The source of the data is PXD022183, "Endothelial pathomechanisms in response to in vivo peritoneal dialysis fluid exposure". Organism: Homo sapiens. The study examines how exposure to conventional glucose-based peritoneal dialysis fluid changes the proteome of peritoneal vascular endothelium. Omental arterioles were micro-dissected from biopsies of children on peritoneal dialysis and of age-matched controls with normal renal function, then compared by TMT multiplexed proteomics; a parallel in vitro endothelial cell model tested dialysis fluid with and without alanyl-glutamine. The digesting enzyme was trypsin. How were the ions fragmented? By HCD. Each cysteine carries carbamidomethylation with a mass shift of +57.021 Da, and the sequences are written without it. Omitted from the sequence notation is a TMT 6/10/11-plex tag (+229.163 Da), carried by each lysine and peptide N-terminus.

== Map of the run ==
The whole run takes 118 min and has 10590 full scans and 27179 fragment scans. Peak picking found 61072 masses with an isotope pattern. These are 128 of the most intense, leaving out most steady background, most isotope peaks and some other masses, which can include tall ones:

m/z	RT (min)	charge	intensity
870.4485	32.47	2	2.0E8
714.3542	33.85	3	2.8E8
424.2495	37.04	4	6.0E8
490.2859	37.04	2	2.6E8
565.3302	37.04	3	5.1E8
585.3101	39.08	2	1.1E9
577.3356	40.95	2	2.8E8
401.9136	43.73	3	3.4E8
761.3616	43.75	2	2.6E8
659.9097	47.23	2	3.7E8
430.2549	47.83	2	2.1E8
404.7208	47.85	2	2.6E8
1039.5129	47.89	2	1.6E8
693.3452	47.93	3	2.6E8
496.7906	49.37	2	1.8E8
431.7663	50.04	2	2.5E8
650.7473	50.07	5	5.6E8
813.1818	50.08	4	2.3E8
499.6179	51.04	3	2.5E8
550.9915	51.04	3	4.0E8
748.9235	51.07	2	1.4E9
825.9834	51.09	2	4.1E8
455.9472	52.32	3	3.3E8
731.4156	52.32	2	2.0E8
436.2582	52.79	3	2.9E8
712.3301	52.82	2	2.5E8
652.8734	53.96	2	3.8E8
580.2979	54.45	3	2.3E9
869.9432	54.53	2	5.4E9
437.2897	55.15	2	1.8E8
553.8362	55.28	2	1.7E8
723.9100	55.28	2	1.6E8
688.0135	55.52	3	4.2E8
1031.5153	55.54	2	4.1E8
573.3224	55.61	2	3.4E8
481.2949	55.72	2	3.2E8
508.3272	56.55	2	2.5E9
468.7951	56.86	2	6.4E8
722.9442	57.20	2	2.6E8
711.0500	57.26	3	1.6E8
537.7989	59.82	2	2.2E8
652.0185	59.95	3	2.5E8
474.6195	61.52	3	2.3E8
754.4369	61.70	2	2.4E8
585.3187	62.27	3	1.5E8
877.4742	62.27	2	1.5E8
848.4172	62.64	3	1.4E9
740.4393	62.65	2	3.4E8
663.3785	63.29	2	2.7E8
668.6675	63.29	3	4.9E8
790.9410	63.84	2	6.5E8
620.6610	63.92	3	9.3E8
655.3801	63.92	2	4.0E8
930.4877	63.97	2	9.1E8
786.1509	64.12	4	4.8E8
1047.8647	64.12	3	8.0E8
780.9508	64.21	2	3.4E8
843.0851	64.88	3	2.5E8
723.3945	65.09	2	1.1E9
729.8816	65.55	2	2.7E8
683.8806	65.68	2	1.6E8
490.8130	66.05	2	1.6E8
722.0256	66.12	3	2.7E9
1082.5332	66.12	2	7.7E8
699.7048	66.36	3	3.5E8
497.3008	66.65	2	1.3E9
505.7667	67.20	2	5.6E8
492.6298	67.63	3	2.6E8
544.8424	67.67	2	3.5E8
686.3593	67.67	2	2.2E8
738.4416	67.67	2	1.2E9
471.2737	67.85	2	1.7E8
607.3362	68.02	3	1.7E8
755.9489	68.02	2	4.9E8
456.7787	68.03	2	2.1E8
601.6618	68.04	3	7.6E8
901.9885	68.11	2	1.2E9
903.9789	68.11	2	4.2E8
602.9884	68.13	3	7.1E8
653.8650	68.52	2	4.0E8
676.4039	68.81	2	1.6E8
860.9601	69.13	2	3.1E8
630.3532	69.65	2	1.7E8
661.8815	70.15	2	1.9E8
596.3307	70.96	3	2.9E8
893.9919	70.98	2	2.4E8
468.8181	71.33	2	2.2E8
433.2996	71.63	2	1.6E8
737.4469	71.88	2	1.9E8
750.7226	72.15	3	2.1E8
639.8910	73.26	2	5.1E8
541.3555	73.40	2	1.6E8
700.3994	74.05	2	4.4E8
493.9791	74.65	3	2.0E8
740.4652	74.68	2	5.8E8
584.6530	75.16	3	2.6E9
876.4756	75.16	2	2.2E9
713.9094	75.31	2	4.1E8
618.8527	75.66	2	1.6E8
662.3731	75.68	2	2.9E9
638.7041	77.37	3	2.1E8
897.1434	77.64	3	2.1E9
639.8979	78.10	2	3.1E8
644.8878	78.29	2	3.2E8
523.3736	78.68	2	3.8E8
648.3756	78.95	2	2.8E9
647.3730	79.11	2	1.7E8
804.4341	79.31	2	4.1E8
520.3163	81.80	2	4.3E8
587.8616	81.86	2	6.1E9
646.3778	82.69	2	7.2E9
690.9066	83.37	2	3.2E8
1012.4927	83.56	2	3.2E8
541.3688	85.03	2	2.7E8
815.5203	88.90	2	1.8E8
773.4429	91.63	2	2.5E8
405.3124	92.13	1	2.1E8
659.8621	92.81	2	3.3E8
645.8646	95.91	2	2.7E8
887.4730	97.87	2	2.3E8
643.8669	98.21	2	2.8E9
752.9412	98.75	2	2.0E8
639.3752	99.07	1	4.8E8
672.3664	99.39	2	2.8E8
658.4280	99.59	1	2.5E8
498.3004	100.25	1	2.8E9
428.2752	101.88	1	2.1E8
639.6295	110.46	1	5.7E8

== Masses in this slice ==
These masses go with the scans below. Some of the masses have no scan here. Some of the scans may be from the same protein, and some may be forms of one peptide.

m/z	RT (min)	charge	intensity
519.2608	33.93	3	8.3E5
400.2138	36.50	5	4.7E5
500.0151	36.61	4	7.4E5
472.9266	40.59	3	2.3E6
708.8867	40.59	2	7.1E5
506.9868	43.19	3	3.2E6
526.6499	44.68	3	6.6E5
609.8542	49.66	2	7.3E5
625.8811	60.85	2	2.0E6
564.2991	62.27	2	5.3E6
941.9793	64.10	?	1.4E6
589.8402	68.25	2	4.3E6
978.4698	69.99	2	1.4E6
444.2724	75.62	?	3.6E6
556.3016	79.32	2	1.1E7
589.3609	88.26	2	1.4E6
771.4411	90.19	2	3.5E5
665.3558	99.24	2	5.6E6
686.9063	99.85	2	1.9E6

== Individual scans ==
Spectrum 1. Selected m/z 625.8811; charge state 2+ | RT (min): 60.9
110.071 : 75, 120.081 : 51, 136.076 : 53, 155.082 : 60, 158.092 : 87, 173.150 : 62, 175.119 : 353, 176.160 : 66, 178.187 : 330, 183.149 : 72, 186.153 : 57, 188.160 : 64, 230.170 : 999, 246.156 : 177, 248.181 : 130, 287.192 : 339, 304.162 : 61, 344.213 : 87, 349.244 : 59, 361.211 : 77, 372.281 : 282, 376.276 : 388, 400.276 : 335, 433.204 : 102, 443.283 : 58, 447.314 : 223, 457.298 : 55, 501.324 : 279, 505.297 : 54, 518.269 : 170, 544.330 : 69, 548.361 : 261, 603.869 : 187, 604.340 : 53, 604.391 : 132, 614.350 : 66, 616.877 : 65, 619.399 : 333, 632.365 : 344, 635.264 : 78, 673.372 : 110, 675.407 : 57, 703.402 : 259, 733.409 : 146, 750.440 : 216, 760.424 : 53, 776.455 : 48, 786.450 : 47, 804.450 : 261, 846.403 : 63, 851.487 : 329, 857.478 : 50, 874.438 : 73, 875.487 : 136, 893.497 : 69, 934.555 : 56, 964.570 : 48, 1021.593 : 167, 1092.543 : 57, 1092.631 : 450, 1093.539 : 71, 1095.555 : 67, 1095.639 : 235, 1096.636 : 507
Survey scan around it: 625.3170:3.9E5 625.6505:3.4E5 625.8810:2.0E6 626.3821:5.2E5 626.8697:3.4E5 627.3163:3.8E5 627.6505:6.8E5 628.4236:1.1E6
Explained peaks:
| m/z | ion |
|---|---|
| 230.170 | cleaved tag |
| 287.192 | b1 |
| 372.281 | a2 |
| 376.276 | y1 |
| 400.276 | b2 |
| 447.314 | y2 |
| 501.324 | b3 |
| 548.361 | y3 |
| 614.350 | b4-H2O |
| 616.877 | parent-H2O^2 |
| 619.399 | y4 |
| 632.365 | b4 |
| 675.407 | a5 |
| 703.402 | b5 |
| 733.409 | y5-NH3 |
| 750.440 | y5 |
| 776.455 | a6 |
| 804.450 | b6 |
| 851.487 | y6 |
| 857.478 | b7-H2O |
| 875.487 | b7 |
| 964.570 | y7 |
Call: GITMATAK - 0.99
Protein: Talin-1 (TLN1, Q9Y490) (or a close relative)

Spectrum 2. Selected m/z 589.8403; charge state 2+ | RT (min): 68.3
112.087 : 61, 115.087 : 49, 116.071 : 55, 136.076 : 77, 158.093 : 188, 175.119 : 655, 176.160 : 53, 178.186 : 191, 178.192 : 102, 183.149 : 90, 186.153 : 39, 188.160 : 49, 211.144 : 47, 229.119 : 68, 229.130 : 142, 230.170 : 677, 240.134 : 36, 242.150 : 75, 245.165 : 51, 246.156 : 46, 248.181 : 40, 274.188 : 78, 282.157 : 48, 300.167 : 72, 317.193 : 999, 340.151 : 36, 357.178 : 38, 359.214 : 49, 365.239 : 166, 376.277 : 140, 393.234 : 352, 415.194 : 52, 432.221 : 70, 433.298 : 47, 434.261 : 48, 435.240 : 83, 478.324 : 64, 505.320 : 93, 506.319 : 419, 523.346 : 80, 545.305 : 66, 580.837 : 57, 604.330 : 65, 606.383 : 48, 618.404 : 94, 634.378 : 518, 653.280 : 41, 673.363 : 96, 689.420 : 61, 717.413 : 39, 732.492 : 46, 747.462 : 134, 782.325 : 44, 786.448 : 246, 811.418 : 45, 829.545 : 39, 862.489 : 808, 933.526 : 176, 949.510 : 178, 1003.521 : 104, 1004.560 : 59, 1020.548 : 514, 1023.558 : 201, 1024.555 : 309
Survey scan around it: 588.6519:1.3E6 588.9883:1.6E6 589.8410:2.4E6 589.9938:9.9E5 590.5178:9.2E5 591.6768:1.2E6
Explained peaks:
| m/z | ion |
|---|---|
| 112.087 | imm R-NH3 |
| 136.076 | imm Y |
| 158.093 | y1-NH3 |
| 175.119 | y1 |
| 229.119 | internal LD |
| 229.130 | y2-NH3 |
| 230.170 | cleaved tag |
| 242.150 | internal LQ |
| 246.156 | y2 |
| 300.167 | y3-NH3 |
| 317.193 | y3 |
| 357.178 | internal QLD |
| 365.239 | a1 |
| 393.234 | b1 |
| 415.194 | y4-NH3 |
| 432.221 | y4 |
| 478.324 | a2 |
| 506.319 | b2 |
| 545.305 | y5 |
| 580.837 | parent-H2O^2 |
| 606.383 | a3 |
| 634.378 | b3 |
| 673.363 | y6 |
| 747.462 | b4 |
| 786.448 | y7 |
| 862.489 | b5 |
| 933.526 | b6 |
| 1004.560 | b7 |
Call: YLQLDAAR - 0.99
Protein: E3 ubiquitin-protein ligase RNF31 (RNF31, Q96EP0)

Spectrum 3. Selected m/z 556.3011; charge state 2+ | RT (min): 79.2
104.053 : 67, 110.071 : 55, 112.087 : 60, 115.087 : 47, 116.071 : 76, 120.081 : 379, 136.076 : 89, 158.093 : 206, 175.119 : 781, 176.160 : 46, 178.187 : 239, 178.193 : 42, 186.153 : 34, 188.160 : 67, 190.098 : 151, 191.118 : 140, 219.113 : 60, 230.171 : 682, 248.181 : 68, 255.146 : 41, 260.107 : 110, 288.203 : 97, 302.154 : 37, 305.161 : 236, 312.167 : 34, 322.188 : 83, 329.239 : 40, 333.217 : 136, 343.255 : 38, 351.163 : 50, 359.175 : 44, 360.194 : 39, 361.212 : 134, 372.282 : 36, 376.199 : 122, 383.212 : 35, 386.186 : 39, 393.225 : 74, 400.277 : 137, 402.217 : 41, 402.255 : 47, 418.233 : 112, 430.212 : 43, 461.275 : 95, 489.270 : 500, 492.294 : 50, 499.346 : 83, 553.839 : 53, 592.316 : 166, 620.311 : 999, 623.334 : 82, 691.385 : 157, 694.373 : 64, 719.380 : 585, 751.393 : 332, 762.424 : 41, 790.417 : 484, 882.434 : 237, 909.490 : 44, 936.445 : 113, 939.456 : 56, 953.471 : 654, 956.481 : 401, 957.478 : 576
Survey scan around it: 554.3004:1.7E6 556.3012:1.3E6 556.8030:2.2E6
Explained peaks:
| m/z | ion |
|---|---|
| 104.053 | imm M |
| 112.087 | imm R-NH3 |
| 120.081 | imm F |
| 158.093 | y1-NH3 |
| 175.119 | y1 |
| 191.118 | internal AF-CO |
| 219.113 | internal AF |
| 230.171 | cleaved tag |
| 260.107 | internal GAM |
| 302.154 | internal AMV |
| 305.161 | y2-NH3 |
| 312.167 | y5^2 |
| 322.188 | y2 |
| 333.217 | a1 |
| 359.175 | internal GAMV |
| 361.212 | b1 |
| 376.199 | y7^2 |
| 393.225 | y3 |
| 418.233 | b2 |
| 461.275 | a3 |
| 489.270 | b3 |
| 492.294 | y4 |
| 592.316 | a4 |
| 620.311 | b4 |
| 623.334 | y5 |
| 691.385 | a5 |
| 694.373 | y6 |
| 719.380 | b5 |
| 751.393 | y7 |
| 762.424 | a6 |
| 790.417 | b6 |
Call: MGAMVAFR - 0.99
Protein: Acetyl-CoA carboxylase 2 (ACACB, O00763)

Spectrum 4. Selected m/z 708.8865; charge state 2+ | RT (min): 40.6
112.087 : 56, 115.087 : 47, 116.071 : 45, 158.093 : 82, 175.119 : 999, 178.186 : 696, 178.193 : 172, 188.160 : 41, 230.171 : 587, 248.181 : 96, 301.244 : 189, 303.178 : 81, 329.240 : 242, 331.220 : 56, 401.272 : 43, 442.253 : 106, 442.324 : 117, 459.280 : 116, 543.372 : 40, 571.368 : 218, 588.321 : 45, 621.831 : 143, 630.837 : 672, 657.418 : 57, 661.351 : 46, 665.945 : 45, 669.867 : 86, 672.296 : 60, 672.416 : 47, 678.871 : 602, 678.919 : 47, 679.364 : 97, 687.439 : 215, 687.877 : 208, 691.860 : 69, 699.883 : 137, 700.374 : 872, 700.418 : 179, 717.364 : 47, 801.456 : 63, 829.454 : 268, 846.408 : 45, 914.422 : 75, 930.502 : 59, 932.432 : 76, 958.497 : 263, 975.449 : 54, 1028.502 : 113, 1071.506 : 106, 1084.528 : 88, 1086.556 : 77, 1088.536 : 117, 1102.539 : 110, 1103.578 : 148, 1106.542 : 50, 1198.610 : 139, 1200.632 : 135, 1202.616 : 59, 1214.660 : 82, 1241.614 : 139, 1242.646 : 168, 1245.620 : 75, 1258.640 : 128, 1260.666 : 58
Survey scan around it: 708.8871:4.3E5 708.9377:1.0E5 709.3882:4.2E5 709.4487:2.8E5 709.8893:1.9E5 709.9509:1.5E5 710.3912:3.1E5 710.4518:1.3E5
Explained peaks:
| m/z | ion |
|---|---|
| 112.087 | imm R-NH3 |
| 158.093 | y1-NH3 |
| 175.119 | y1 |
| 230.171 | cleaved tag |
| 301.244 | a1 |
| 329.240 | b1 |
| 331.220 | y2 |
| 442.253 | y3-NH3 |
| 442.324 | b2 |
| 459.280 | y3 |
| 543.372 | a3 |
| 571.368 | b3 |
| 588.321 | y4 |
| 621.831 | b8^2 |
| 699.883 | parent-H2O^2 |
| 700.374 | parent-NH3^2 |
| 717.364 | y5 |
| 801.456 | a5 |
| 829.454 | b5 |
| 846.408 | y6 |
| 930.502 | a6 |
| 958.497 | b6 |
| 975.449 | y7 |
| 1071.506 | y8-NH3 |
| 1086.556 | b7 |
| 1088.536 | y8 |
| 1214.660 | a8 |
| 1242.646 | b8 |
Call: VLEEEEQRR - 0.99
Protein: Caldesmon (CALD1, Q05682)

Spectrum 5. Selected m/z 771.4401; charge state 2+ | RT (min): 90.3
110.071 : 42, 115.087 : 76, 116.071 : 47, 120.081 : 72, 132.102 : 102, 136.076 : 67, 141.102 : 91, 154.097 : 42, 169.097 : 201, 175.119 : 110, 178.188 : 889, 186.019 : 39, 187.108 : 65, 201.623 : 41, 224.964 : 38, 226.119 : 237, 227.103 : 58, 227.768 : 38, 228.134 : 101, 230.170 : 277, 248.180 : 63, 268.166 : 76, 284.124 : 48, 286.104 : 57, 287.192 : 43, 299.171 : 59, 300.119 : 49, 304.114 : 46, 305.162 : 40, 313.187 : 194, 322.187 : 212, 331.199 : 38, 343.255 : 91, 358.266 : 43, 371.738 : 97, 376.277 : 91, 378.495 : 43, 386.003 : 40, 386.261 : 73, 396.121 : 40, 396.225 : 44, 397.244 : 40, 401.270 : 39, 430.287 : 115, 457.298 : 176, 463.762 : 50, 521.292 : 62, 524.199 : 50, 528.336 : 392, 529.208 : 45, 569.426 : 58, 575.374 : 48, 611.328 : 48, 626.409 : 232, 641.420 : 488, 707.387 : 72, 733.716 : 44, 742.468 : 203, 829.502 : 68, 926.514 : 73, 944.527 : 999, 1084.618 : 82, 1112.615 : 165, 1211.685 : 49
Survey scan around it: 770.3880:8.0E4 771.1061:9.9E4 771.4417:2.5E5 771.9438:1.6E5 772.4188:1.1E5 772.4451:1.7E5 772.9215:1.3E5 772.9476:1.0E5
Explained peaks:
| m/z | ion |
|---|---|
| 132.102 | y1 |
| 230.170 | cleaved tag |
| 268.166 | internal PAV |
| 284.124 | internal DPA |
| 286.104 | internal TSD-H2O |
| 287.192 | b1 |
| 299.171 | internal AVQ |
| 300.119 | internal SDP |
| 304.114 | internal TSD |
| 313.187 | y3-H2O |
| 331.199 | y3 |
| 358.266 | a2 |
| 386.261 | b2 |
| 396.225 | internal PAVQ |
| 457.298 | b3 |
| 528.336 | b4 |
| 641.420 | b5 |
| 742.468 | b6 |
| 829.502 | b7 |
| 926.514 | b8-H2O |
| 944.527 | b8 |
| 1084.618 | a10 |
| 1112.615 | b10 |
| 1211.685 | b11 |
Call: GVAALTSDPAVQAI - 0.99
Protein: Talin-1 (TLN1, Q9Y490)

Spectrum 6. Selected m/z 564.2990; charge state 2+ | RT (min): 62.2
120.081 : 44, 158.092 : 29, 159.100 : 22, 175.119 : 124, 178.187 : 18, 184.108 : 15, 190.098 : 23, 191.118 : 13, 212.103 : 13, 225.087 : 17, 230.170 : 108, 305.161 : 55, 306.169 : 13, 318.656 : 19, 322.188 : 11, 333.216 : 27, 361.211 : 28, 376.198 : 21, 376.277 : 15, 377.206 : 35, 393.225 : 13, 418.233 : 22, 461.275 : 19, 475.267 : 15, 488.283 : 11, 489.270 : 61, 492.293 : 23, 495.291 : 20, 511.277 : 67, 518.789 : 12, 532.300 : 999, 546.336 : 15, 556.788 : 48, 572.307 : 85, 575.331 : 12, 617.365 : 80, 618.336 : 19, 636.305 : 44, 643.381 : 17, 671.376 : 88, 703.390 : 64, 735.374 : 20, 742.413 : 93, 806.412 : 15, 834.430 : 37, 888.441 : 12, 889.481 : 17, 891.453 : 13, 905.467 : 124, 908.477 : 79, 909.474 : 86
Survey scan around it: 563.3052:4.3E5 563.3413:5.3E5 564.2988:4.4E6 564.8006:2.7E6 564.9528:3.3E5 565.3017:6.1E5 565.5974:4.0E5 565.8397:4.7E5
Compared with scan 3, this peptide measures about 16.00 Da heavier. The peaks in common include that scan's b1, b2, b3, y1, y2, y3 and y4. Shifted by that mass: that scan's b4 to 636.305, b5 to 735.374, b6 to 806.412.
Explained peaks:
| m/z | ion |
|---|---|
| 120.081 | imm F |
| 158.092 | y1-NH3 |
| 175.119 | y1 |
| 230.170 | cleaved tag |
| 305.161 | y2-NH3 |
| 322.188 | y2 |
| 333.216 | a1 |
| 361.211 | b1 |
| 376.198 | y3-NH3 |
| 393.225 | y3 |
| 418.233 | b2 |
| 461.275 | a3 |
| 475.267 | y4-NH3 |
| 489.270 | b3 |
| 492.293 | y4 |
| 532.300 | parent-CH4SO^2 |
| 572.307 | b4-CH4SO |
| 575.331 | y5-CH4SO |
| 636.305 | b4 |
| 671.376 | b5-CH4SO |
| 703.390 | y7-CH4SO |
| 735.374 | b5 |
| 742.413 | b6-CH4SO |
| 806.412 | b6 |
| 889.481 | b7-CH4SO |
Call: MGAM(ox)VAFR - 0.99
Protein: Acetyl-CoA carboxylase 2 (ACACB, O00763)

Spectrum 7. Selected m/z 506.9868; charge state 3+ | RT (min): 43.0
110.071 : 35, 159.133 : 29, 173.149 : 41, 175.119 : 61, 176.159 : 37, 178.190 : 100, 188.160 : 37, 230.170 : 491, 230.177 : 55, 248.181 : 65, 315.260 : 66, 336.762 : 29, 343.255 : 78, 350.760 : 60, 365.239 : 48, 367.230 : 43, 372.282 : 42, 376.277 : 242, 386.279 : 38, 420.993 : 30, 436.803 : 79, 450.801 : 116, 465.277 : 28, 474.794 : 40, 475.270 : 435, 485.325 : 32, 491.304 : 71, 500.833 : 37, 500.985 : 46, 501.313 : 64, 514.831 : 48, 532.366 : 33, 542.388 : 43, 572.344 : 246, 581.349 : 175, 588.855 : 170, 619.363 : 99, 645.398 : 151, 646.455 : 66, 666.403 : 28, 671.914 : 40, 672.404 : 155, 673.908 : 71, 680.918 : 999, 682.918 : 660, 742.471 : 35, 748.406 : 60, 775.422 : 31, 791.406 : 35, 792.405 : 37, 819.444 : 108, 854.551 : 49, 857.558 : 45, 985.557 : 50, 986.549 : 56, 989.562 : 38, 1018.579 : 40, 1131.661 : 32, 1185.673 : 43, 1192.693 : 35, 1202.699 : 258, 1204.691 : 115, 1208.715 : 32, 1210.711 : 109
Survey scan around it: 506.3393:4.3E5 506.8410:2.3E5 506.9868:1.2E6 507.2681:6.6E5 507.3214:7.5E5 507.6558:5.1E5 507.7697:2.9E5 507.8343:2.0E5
Explained peaks:
| m/z | ion |
|---|---|
| 230.170 | cleaved tag |
| 315.260 | a1 |
| 343.255 | b1 |
| 350.760 | b2^2 |
| 376.277 | y1 |
| 386.279 | b3^2 |
| 450.801 | b4^2 |
| 491.304 | y2 |
| 500.985 | parent-H2O^3 |
| 501.313 | parent-NH3^3 |
| 514.831 | b5^2 |
| 572.344 | b6^2 |
| 588.855 | y6^2 |
| 619.363 | y3 |
| 748.406 | y4 |
| 819.444 | y5 |
Call: IKAEQDK - 0.99
Protein: Caldesmon (CALD1, Q05682)

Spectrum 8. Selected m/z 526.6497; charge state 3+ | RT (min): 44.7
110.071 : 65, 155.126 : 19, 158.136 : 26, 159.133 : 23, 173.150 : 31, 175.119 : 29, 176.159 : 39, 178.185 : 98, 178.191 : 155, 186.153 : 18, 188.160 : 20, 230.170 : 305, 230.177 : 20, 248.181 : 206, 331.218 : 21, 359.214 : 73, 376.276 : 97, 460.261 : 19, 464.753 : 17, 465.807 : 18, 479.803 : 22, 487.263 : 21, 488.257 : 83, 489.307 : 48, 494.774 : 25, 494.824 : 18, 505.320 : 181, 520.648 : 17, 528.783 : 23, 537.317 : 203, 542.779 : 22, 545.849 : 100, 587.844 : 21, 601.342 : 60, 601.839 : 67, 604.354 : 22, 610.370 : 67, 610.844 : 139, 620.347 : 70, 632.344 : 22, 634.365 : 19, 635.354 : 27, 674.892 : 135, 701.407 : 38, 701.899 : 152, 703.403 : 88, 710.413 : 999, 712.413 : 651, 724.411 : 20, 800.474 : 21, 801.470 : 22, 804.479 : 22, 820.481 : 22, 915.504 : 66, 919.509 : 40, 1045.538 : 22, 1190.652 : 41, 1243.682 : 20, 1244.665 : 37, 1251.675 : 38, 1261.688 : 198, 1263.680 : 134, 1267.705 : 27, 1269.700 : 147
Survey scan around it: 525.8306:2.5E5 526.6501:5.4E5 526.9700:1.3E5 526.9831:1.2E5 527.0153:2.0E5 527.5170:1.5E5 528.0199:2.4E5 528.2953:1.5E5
Explained peaks:
| m/z | ion |
|---|---|
| 230.170 | cleaved tag |
| 331.218 | a1 |
| 359.214 | b1 |
| 376.276 | y1 |
| 460.261 | a2 |
| 479.803 | b4^2 |
| 488.257 | b2 |
| 489.307 | y4^2 |
| 505.320 | y2 |
| 520.648 | parent-H2O^3 |
| 537.317 | b5^2 |
| 545.849 | y5^2 |
| 601.342 | b3 |
| 601.839 | b6^2 |
| 610.370 | y6^2 |
| 620.347 | y3 |
Call: EEIKDEK - 0.99
Protein: Caldesmon (CALD1, Q05682)

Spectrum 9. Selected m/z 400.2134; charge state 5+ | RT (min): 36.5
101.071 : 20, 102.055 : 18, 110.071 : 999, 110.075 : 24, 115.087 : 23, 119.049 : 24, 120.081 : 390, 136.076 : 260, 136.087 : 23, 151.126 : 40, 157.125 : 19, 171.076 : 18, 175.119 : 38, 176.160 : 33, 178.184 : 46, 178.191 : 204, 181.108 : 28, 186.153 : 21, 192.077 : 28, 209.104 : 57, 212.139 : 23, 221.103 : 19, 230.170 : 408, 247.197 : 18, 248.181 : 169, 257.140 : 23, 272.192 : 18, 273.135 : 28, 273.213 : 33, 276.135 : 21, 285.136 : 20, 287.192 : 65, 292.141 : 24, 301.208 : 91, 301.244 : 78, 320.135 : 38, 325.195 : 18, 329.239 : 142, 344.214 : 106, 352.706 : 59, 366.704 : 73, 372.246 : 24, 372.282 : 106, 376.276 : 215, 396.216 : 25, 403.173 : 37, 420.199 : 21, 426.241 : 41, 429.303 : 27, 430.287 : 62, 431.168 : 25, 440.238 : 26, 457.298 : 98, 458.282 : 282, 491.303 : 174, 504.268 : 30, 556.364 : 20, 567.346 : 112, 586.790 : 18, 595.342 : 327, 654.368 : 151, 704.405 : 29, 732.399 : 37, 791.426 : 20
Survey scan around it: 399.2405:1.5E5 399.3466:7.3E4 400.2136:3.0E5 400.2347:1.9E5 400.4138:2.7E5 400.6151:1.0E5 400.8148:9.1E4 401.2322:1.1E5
Explained peaks:
| m/z | ion |
|---|---|
| 101.071 | imm Q |
| 102.055 | imm E |
| 110.071 | imm H |
| 120.081 | imm F |
| 136.076 | imm Y |
| 181.108 | internal AH-CO |
| 209.104 | internal AH |
| 230.170 | cleaved tag |
| 257.140 | internal HF-CO |
| 276.135 | internal FQ |
| 285.136 | internal HF |
| 301.244 | a1 |
| 329.239 | b1 |
| 366.704 | b4^2 |
| 376.276 | y1 |
| 396.216 | y4^2 |
| 430.287 | a2 |
| 440.238 | b5^2 |
| 458.282 | b2 |
| 491.303 | y2 |
| 504.268 | b6^2 |
| 567.346 | a3 |
| 595.342 | b3 |
| 654.368 | y3 |
| 704.405 | a4 |
| 732.399 | b4 |
| 791.426 | y4 |
Call: VEHHFQQAHYDK - 0.99
Protein: Acetyl-CoA carboxylase 2 (ACACB, O00763)

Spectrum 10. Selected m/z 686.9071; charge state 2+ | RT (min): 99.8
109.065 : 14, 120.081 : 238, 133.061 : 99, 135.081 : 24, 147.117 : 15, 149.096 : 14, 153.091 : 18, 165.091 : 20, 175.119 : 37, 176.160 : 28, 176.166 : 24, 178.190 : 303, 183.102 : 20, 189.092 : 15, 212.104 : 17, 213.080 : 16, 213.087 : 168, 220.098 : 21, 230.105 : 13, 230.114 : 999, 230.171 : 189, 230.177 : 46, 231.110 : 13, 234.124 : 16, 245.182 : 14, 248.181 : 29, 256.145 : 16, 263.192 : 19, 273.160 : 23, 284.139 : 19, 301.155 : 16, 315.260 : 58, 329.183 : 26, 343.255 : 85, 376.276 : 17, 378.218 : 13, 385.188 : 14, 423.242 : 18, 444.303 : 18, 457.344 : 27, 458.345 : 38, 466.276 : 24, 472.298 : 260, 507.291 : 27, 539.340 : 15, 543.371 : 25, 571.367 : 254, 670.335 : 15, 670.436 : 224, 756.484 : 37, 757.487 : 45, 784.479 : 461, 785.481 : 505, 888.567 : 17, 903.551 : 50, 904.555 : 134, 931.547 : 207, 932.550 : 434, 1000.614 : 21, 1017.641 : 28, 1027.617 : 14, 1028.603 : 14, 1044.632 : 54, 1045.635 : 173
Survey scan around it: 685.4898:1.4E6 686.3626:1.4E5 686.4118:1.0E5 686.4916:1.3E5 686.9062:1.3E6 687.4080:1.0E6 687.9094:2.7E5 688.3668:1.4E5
Explained peaks:
| m/z | ion |
|---|---|
| 120.081 | imm F |
| 133.061 | y1 |
| 212.104 | y2-H2O |
| 213.087 | y2-NH3 |
| 230.114 | y2 |
| 230.171 | cleaved tag |
| 315.260 | a1 |
| 329.183 | y3 |
| 343.255 | b1 |
| 444.303 | a2 |
| 472.298 | b2 |
| 543.371 | a3 |
| 571.367 | b3 |
| 670.436 | b4 |
| 756.484 | a5 |
| 784.479 | b5 |
| 903.551 | a6 |
| 931.547 | b6 |
| 1044.632 | b7 |
Call: IEVVNFLVPN - 0.99
Protein: Erlin-2 (ERLIN2, O94905)

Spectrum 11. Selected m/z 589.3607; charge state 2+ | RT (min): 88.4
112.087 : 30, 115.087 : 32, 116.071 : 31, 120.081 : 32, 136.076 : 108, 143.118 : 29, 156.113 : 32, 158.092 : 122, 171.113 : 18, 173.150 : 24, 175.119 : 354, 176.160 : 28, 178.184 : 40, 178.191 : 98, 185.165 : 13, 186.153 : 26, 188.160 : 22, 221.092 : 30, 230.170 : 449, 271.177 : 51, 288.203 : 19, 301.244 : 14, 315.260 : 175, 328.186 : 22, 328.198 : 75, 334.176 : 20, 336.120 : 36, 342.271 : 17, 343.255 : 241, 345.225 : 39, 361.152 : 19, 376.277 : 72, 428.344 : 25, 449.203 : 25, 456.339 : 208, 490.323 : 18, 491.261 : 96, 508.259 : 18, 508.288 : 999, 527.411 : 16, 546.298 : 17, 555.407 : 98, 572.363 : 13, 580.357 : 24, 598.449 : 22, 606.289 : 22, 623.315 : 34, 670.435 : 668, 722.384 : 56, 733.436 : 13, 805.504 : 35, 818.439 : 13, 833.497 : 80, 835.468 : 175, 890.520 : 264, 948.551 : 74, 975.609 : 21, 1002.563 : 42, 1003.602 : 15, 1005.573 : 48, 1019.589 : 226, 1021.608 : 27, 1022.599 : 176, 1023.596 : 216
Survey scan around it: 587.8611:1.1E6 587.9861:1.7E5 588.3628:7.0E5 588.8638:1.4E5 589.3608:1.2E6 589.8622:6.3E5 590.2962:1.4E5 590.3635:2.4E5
Explained peaks:
| m/z | ion |
|---|---|
| 112.087 | imm R-NH3 |
| 136.076 | imm Y |
| 143.118 | internal GL-CO |
| 158.092 | y1-NH3 |
| 171.113 | internal GL |
| 175.119 | y1 |
| 221.092 | internal YG |
| 230.170 | cleaved tag |
| 271.177 | y2-NH3 |
| 288.203 | y2 |
| 315.260 | a1 |
| 328.186 | internal LVD |
| 328.198 | y3-NH3 |
| 334.176 | internal YGL |
| 336.120 | internal DYG |
| 343.255 | b1 |
| 345.225 | y3 |
| 428.344 | a2 |
| 449.203 | internal DYGL |
| 456.339 | b2 |
| 491.261 | y4-NH3 |
| 508.288 | y4 |
| 527.411 | a3 |
| 555.407 | b3 |
| 580.357 | parent-H2O^2 |
| 606.289 | y5-NH3 |
| 623.315 | y5 |
| 670.435 | b4 |
| 722.384 | y6 |
| 805.504 | a5 |
| 818.439 | y7-NH3 |
| 833.497 | b5 |
| 835.468 | y7 |
| 890.520 | b6 |
| 975.609 | a7 |
| 1003.602 | b7 |
Call: ILVDYGLR - 0.99
Protein: Acetyl-CoA carboxylase 2 (ACACB, O00763)

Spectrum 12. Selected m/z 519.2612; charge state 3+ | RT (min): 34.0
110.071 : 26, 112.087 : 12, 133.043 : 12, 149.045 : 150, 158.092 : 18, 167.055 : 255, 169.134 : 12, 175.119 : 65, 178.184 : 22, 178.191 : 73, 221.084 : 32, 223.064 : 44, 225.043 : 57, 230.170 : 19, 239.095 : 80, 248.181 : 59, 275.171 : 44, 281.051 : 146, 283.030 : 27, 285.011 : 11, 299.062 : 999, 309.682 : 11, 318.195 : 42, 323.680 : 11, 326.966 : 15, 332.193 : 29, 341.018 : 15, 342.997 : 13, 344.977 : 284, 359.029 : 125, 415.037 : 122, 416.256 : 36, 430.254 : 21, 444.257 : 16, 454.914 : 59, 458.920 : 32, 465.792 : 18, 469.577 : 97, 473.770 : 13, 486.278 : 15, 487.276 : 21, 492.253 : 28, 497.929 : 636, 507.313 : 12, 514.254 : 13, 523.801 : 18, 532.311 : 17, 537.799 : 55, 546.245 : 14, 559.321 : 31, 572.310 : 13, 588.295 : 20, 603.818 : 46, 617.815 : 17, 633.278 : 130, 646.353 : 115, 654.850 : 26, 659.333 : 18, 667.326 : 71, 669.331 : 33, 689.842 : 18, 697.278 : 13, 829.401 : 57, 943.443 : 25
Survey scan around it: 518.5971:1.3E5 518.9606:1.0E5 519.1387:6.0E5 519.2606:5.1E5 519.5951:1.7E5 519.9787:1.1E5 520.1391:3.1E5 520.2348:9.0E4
Explained peaks:
| m/z | ion |
|---|---|
| 112.087 | imm R-NH3 |
| 133.043 | imm C(cam) |
| 158.092 | y1-NH3 |
| 175.119 | y1 |
| 230.170 | cleaved tag |
| 275.171 | b2^2 |
| 323.680 | b3-NH3^2 |
| 332.193 | b3^2 |
| 430.254 | b5^2 |
| 473.770 | b6^2 |
| 497.929 | parent-CH4SO^3 |
| 532.311 | b2-NH3 |
| 537.799 | b7^2 |
| 546.245 | y4-CH4SO |
| 617.815 | b8^2 |
| 633.278 | y5-CH4SO |
| 646.353 | b3-NH3 |
| 697.278 | y5 |
| 829.401 | y7-CH4SO |
| 943.443 | y8-CH4SO |
Call: YRNPVSQCM(ox)R - 0.90
Protein: TAR DNA-binding protein 43 (TARDBP, Q13148)

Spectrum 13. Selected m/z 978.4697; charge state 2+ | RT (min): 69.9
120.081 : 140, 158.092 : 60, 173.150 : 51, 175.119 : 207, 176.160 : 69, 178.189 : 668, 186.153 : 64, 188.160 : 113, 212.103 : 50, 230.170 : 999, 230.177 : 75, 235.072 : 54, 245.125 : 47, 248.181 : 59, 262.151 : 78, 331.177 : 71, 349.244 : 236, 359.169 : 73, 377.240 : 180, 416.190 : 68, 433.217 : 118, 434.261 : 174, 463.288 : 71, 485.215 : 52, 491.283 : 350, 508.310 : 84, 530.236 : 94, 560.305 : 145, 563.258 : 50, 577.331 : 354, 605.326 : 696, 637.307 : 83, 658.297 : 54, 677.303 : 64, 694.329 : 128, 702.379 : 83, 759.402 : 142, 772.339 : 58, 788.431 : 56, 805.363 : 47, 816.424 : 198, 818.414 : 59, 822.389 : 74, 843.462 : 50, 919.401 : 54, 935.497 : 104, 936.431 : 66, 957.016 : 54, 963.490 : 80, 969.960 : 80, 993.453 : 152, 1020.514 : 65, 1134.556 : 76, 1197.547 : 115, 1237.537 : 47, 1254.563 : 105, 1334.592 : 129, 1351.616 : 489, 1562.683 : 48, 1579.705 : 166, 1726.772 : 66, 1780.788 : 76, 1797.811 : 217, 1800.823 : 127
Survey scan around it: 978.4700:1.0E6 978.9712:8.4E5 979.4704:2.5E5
Explained peaks:
| m/z | ion |
|---|---|
| 120.081 | imm F |
| 158.092 | y1-NH3 |
| 175.119 | y1 |
| 212.103 | internal NP |
| 230.170 | cleaved tag |
| 245.125 | y2-NH3 |
| 262.151 | y2 |
| 349.244 | a1 |
| 359.169 | y3-NH3 |
| 377.240 | b1 |
| 416.190 | y4-NH3 |
| 433.217 | y4 |
| 434.261 | b2 |
| 463.288 | a3 |
| 491.283 | b3 |
| 530.236 | internal PGGFGN |
| 563.258 | y5-NH3 |
| 577.331 | a4 |
| 605.326 | b4 |
| 637.307 | y6 |
| 677.303 | y7-NH3 |
| 694.329 | y7 |
| 702.379 | b5 |
| 759.402 | b6 |
| 788.431 | a7 |
| 805.363 | y8-NH3 |
| 816.424 | b7 |
| 822.389 | y8 |
| 919.401 | y9-NH3 |
| 935.497 | a8 |
| 936.431 | y9 |
| 963.490 | b8 |
| 969.960 | parent-NH3^2 |
| 993.453 | y10 |
| 1020.514 | b9 |
| 1134.556 | b10 |
| 1197.547 | y12 |
| 1237.537 | y13-NH3 |
| 1254.563 | y13 |
| 1334.592 | y14-NH3 |
| 1351.616 | y14 |
| 1562.683 | y17-NH3 |
| 1579.705 | y17 |
Call: FGGNPGGFGNQGGFGNSR - 0.99
Protein: TAR DNA-binding protein 43 (TARDBP, Q13148)

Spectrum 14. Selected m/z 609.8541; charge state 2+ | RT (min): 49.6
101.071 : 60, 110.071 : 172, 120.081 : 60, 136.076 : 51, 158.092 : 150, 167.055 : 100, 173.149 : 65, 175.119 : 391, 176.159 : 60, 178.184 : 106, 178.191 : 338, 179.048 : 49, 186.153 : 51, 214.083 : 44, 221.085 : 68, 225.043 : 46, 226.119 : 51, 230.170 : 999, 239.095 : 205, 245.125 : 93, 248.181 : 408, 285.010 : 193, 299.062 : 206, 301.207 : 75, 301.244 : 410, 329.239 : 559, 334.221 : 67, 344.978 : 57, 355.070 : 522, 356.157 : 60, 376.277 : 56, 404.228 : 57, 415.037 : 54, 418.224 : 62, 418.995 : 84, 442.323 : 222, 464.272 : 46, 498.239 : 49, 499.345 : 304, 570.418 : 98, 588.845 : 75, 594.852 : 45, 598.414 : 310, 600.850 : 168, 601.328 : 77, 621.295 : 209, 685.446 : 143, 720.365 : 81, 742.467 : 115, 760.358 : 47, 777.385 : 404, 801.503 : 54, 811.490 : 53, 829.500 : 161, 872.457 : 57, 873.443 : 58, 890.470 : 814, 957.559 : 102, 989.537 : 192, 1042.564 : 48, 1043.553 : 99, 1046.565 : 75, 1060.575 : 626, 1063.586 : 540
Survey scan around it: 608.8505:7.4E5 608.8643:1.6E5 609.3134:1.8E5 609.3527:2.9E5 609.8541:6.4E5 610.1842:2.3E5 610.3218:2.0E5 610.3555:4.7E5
Explained peaks:
| m/z | ion |
|---|---|
| 101.071 | imm Q |
| 158.092 | y1-NH3 |
| 175.119 | y1 |
| 230.170 | cleaved tag |
| 245.125 | y2-NH3 |
| 301.244 | a1 |
| 329.239 | b1 |
| 442.323 | b2 |
| 499.345 | b3 |
| 570.418 | a4 |
| 598.414 | b4 |
| 600.850 | parent-H2O^2 |
| 621.295 | y6 |
| 685.446 | b5 |
| 720.365 | y7 |
| 742.467 | b6 |
| 760.358 | y8-NH3 |
| 777.385 | y8 |
| 801.503 | a7 |
| 811.490 | b7-H2O |
| 829.500 | b7 |
| 872.457 | y9-H2O |
| 873.443 | y9-NH3 |
| 890.470 | y9 |
| 957.559 | b8 |
Call: VLGVSGSQSR - 0.99
Protein: Cytosolic phospholipase A2 (PLA2G4A, P47712)

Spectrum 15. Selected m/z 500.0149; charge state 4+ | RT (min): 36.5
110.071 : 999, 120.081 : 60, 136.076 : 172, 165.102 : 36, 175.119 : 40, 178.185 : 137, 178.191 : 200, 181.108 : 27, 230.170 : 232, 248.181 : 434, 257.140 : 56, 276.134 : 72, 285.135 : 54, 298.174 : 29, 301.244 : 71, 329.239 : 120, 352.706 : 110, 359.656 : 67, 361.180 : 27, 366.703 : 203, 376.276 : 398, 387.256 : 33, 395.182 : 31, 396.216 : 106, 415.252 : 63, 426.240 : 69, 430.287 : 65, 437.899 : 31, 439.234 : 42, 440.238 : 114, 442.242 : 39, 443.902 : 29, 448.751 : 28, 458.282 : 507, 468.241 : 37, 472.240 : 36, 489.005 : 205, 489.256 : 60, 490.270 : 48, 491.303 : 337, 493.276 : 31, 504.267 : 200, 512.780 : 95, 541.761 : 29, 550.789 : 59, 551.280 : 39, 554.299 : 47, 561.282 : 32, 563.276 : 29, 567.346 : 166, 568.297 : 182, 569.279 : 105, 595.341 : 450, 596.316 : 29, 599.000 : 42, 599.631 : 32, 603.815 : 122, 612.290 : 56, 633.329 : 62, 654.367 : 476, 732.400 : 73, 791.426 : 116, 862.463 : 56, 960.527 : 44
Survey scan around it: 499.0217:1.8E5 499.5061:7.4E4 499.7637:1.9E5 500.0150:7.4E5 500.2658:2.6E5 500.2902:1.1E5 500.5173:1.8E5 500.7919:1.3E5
Same neutral mass as scan 9, at another charge and at about the same time. The peaks in common include scan 9's b4^2, b5^2, b6^2, y1, y2, y3, y4 and y4^2.
Explained peaks:
| m/z | ion |
|---|---|
| 110.071 | imm H |
| 120.081 | imm F |
| 136.076 | imm Y |
| 230.170 | cleaved tag |
| 257.140 | internal HF-CO |
| 276.134 | internal FQ |
| 285.135 | internal HF |
| 298.174 | b3^2 |
| 301.244 | a1 |
| 329.239 | b1 |
| 366.703 | b4^2 |
| 376.276 | y1 |
| 396.216 | y4^2 |
| 430.287 | a2 |
| 440.238 | b5^2 |
| 458.282 | b2 |
| 468.241 | y9^3 |
| 491.303 | y2 |
| 504.267 | b6^2 |
| 550.789 | y7-H2O^2 |
| 551.280 | y7-NH3^2 |
| 567.346 | a3 |
| 568.297 | b7^2 |
| 595.341 | b3 |
| 603.815 | b8^2 |
| 633.329 | y8^2 |
| 654.367 | y3 |
| 732.400 | b4 |
| 791.426 | y4 |
| 862.463 | y5 |
Call: VEHHFQQAHYDK - 0.99
Protein: Acetyl-CoA carboxylase 2 (ACACB, O00763)

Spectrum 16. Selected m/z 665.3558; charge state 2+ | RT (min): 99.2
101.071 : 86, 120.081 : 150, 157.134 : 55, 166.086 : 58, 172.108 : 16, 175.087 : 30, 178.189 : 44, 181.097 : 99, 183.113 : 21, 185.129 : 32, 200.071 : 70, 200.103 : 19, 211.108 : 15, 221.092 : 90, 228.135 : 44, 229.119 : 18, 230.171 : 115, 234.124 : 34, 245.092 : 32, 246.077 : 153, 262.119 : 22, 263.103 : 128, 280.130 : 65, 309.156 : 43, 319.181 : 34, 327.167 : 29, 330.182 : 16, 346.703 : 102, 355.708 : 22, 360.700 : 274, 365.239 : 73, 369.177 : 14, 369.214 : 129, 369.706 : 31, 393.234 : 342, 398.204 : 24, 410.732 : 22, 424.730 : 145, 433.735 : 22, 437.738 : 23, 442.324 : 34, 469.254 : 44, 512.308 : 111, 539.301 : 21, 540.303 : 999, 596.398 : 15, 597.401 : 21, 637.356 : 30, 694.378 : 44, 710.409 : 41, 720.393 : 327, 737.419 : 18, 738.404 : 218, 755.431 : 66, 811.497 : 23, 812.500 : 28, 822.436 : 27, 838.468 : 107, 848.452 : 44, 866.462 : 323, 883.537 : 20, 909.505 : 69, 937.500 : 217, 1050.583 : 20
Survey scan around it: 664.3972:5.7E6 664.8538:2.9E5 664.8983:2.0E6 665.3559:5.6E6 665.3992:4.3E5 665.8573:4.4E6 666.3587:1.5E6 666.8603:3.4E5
Explained peaks:
| m/z | ion |
|---|---|
| 101.071 | imm Q |
| 120.081 | imm F |
| 157.134 | internal AL-CO |
| 166.086 | y1 |
| 172.108 | internal QA-CO |
| 185.129 | internal AL |
| 200.103 | internal QA |
| 228.135 | internal LN |
| 230.171 | cleaved tag |
| 262.119 | y2-H2O |
| 263.103 | y2-NH3 |
| 280.130 | y2 |
| 309.156 | internal PTQ-H2O |
| 327.167 | internal PTQ |
| 365.239 | a1 |
| 393.234 | b1 |
| 398.204 | internal PTQA |
| 512.308 | a2 |
| 540.303 | b2 |
| 637.356 | b3 |
| 710.409 | a4 |
| 720.393 | b4-H2O |
| 738.404 | b4 |
| 838.468 | a5 |
| 848.452 | b5-H2O |
| 866.462 | b5 |
| 909.505 | a6 |
| 937.500 | b6 |
| 1050.583 | b7 |
Call: YFPTQALNF - 0.99
Protein: ADP/ATP translocase 3 (SLC25A6, P12236) (or a close relative)

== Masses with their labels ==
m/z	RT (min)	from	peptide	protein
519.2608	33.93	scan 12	YRNPVSQCM(ox)R	TARDBP
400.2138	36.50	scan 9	VEHHFQQAHYDK	ACACB
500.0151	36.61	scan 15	VEHHFQQAHYDK	ACACB
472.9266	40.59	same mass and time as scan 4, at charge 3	VLEEEEQRR	CALD1
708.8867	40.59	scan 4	VLEEEEQRR	CALD1
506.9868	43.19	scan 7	IKAEQDK	CALD1
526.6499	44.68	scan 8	EEIKDEK	CALD1
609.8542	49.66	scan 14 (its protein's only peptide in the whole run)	VLGVSGSQSR	PLA2G4A (rests on one peptide)
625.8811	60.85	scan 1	GITMATAK	TLN1 (or a close relative)
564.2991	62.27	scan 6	MGAM(ox)VAFR	ACACB
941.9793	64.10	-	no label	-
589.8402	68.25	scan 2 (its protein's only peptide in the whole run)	YLQLDAAR	RNF31 (rests on one peptide)
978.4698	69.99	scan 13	FGGNPGGFGNQGGFGNSR	TARDBP
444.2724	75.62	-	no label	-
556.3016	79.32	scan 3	MGAMVAFR	ACACB
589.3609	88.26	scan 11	ILVDYGLR	ACACB
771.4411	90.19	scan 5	GVAALTSDPAVQAI	TLN1
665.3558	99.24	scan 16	YFPTQALNF	SLC25A6 (or a close relative)
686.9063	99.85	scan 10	IEVVNFLVPN	ERLIN2

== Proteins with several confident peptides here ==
- Scans 1 and 5: 2 peptides of Talin-1 (TLN1, Q9Y490). These scans cover residues 1137-1150 and 2181-2188 of its 2541 residues. 1 of the peptides could also come from a close relative.
- Scans 3, 6, 9, 11 and 15: 3 peptides of Acetyl-CoA carboxylase 2 (ACACB, O00763). These scans cover residues 1140-1151, 1366-1373 and 1452-1459 of its 2458 residues.
- Scans 4, 7 and 8: 3 peptides of Caldesmon (CALD1, Q05682). These scans cover residues 280-286, 461-467 and 578-586 of its 793 residues.
- Scans 12 and 13: 2 peptides of TAR DNA-binding protein 43 (TARDBP, Q13148). These scans cover residues 43-52 and 276-293 of its 414 residues.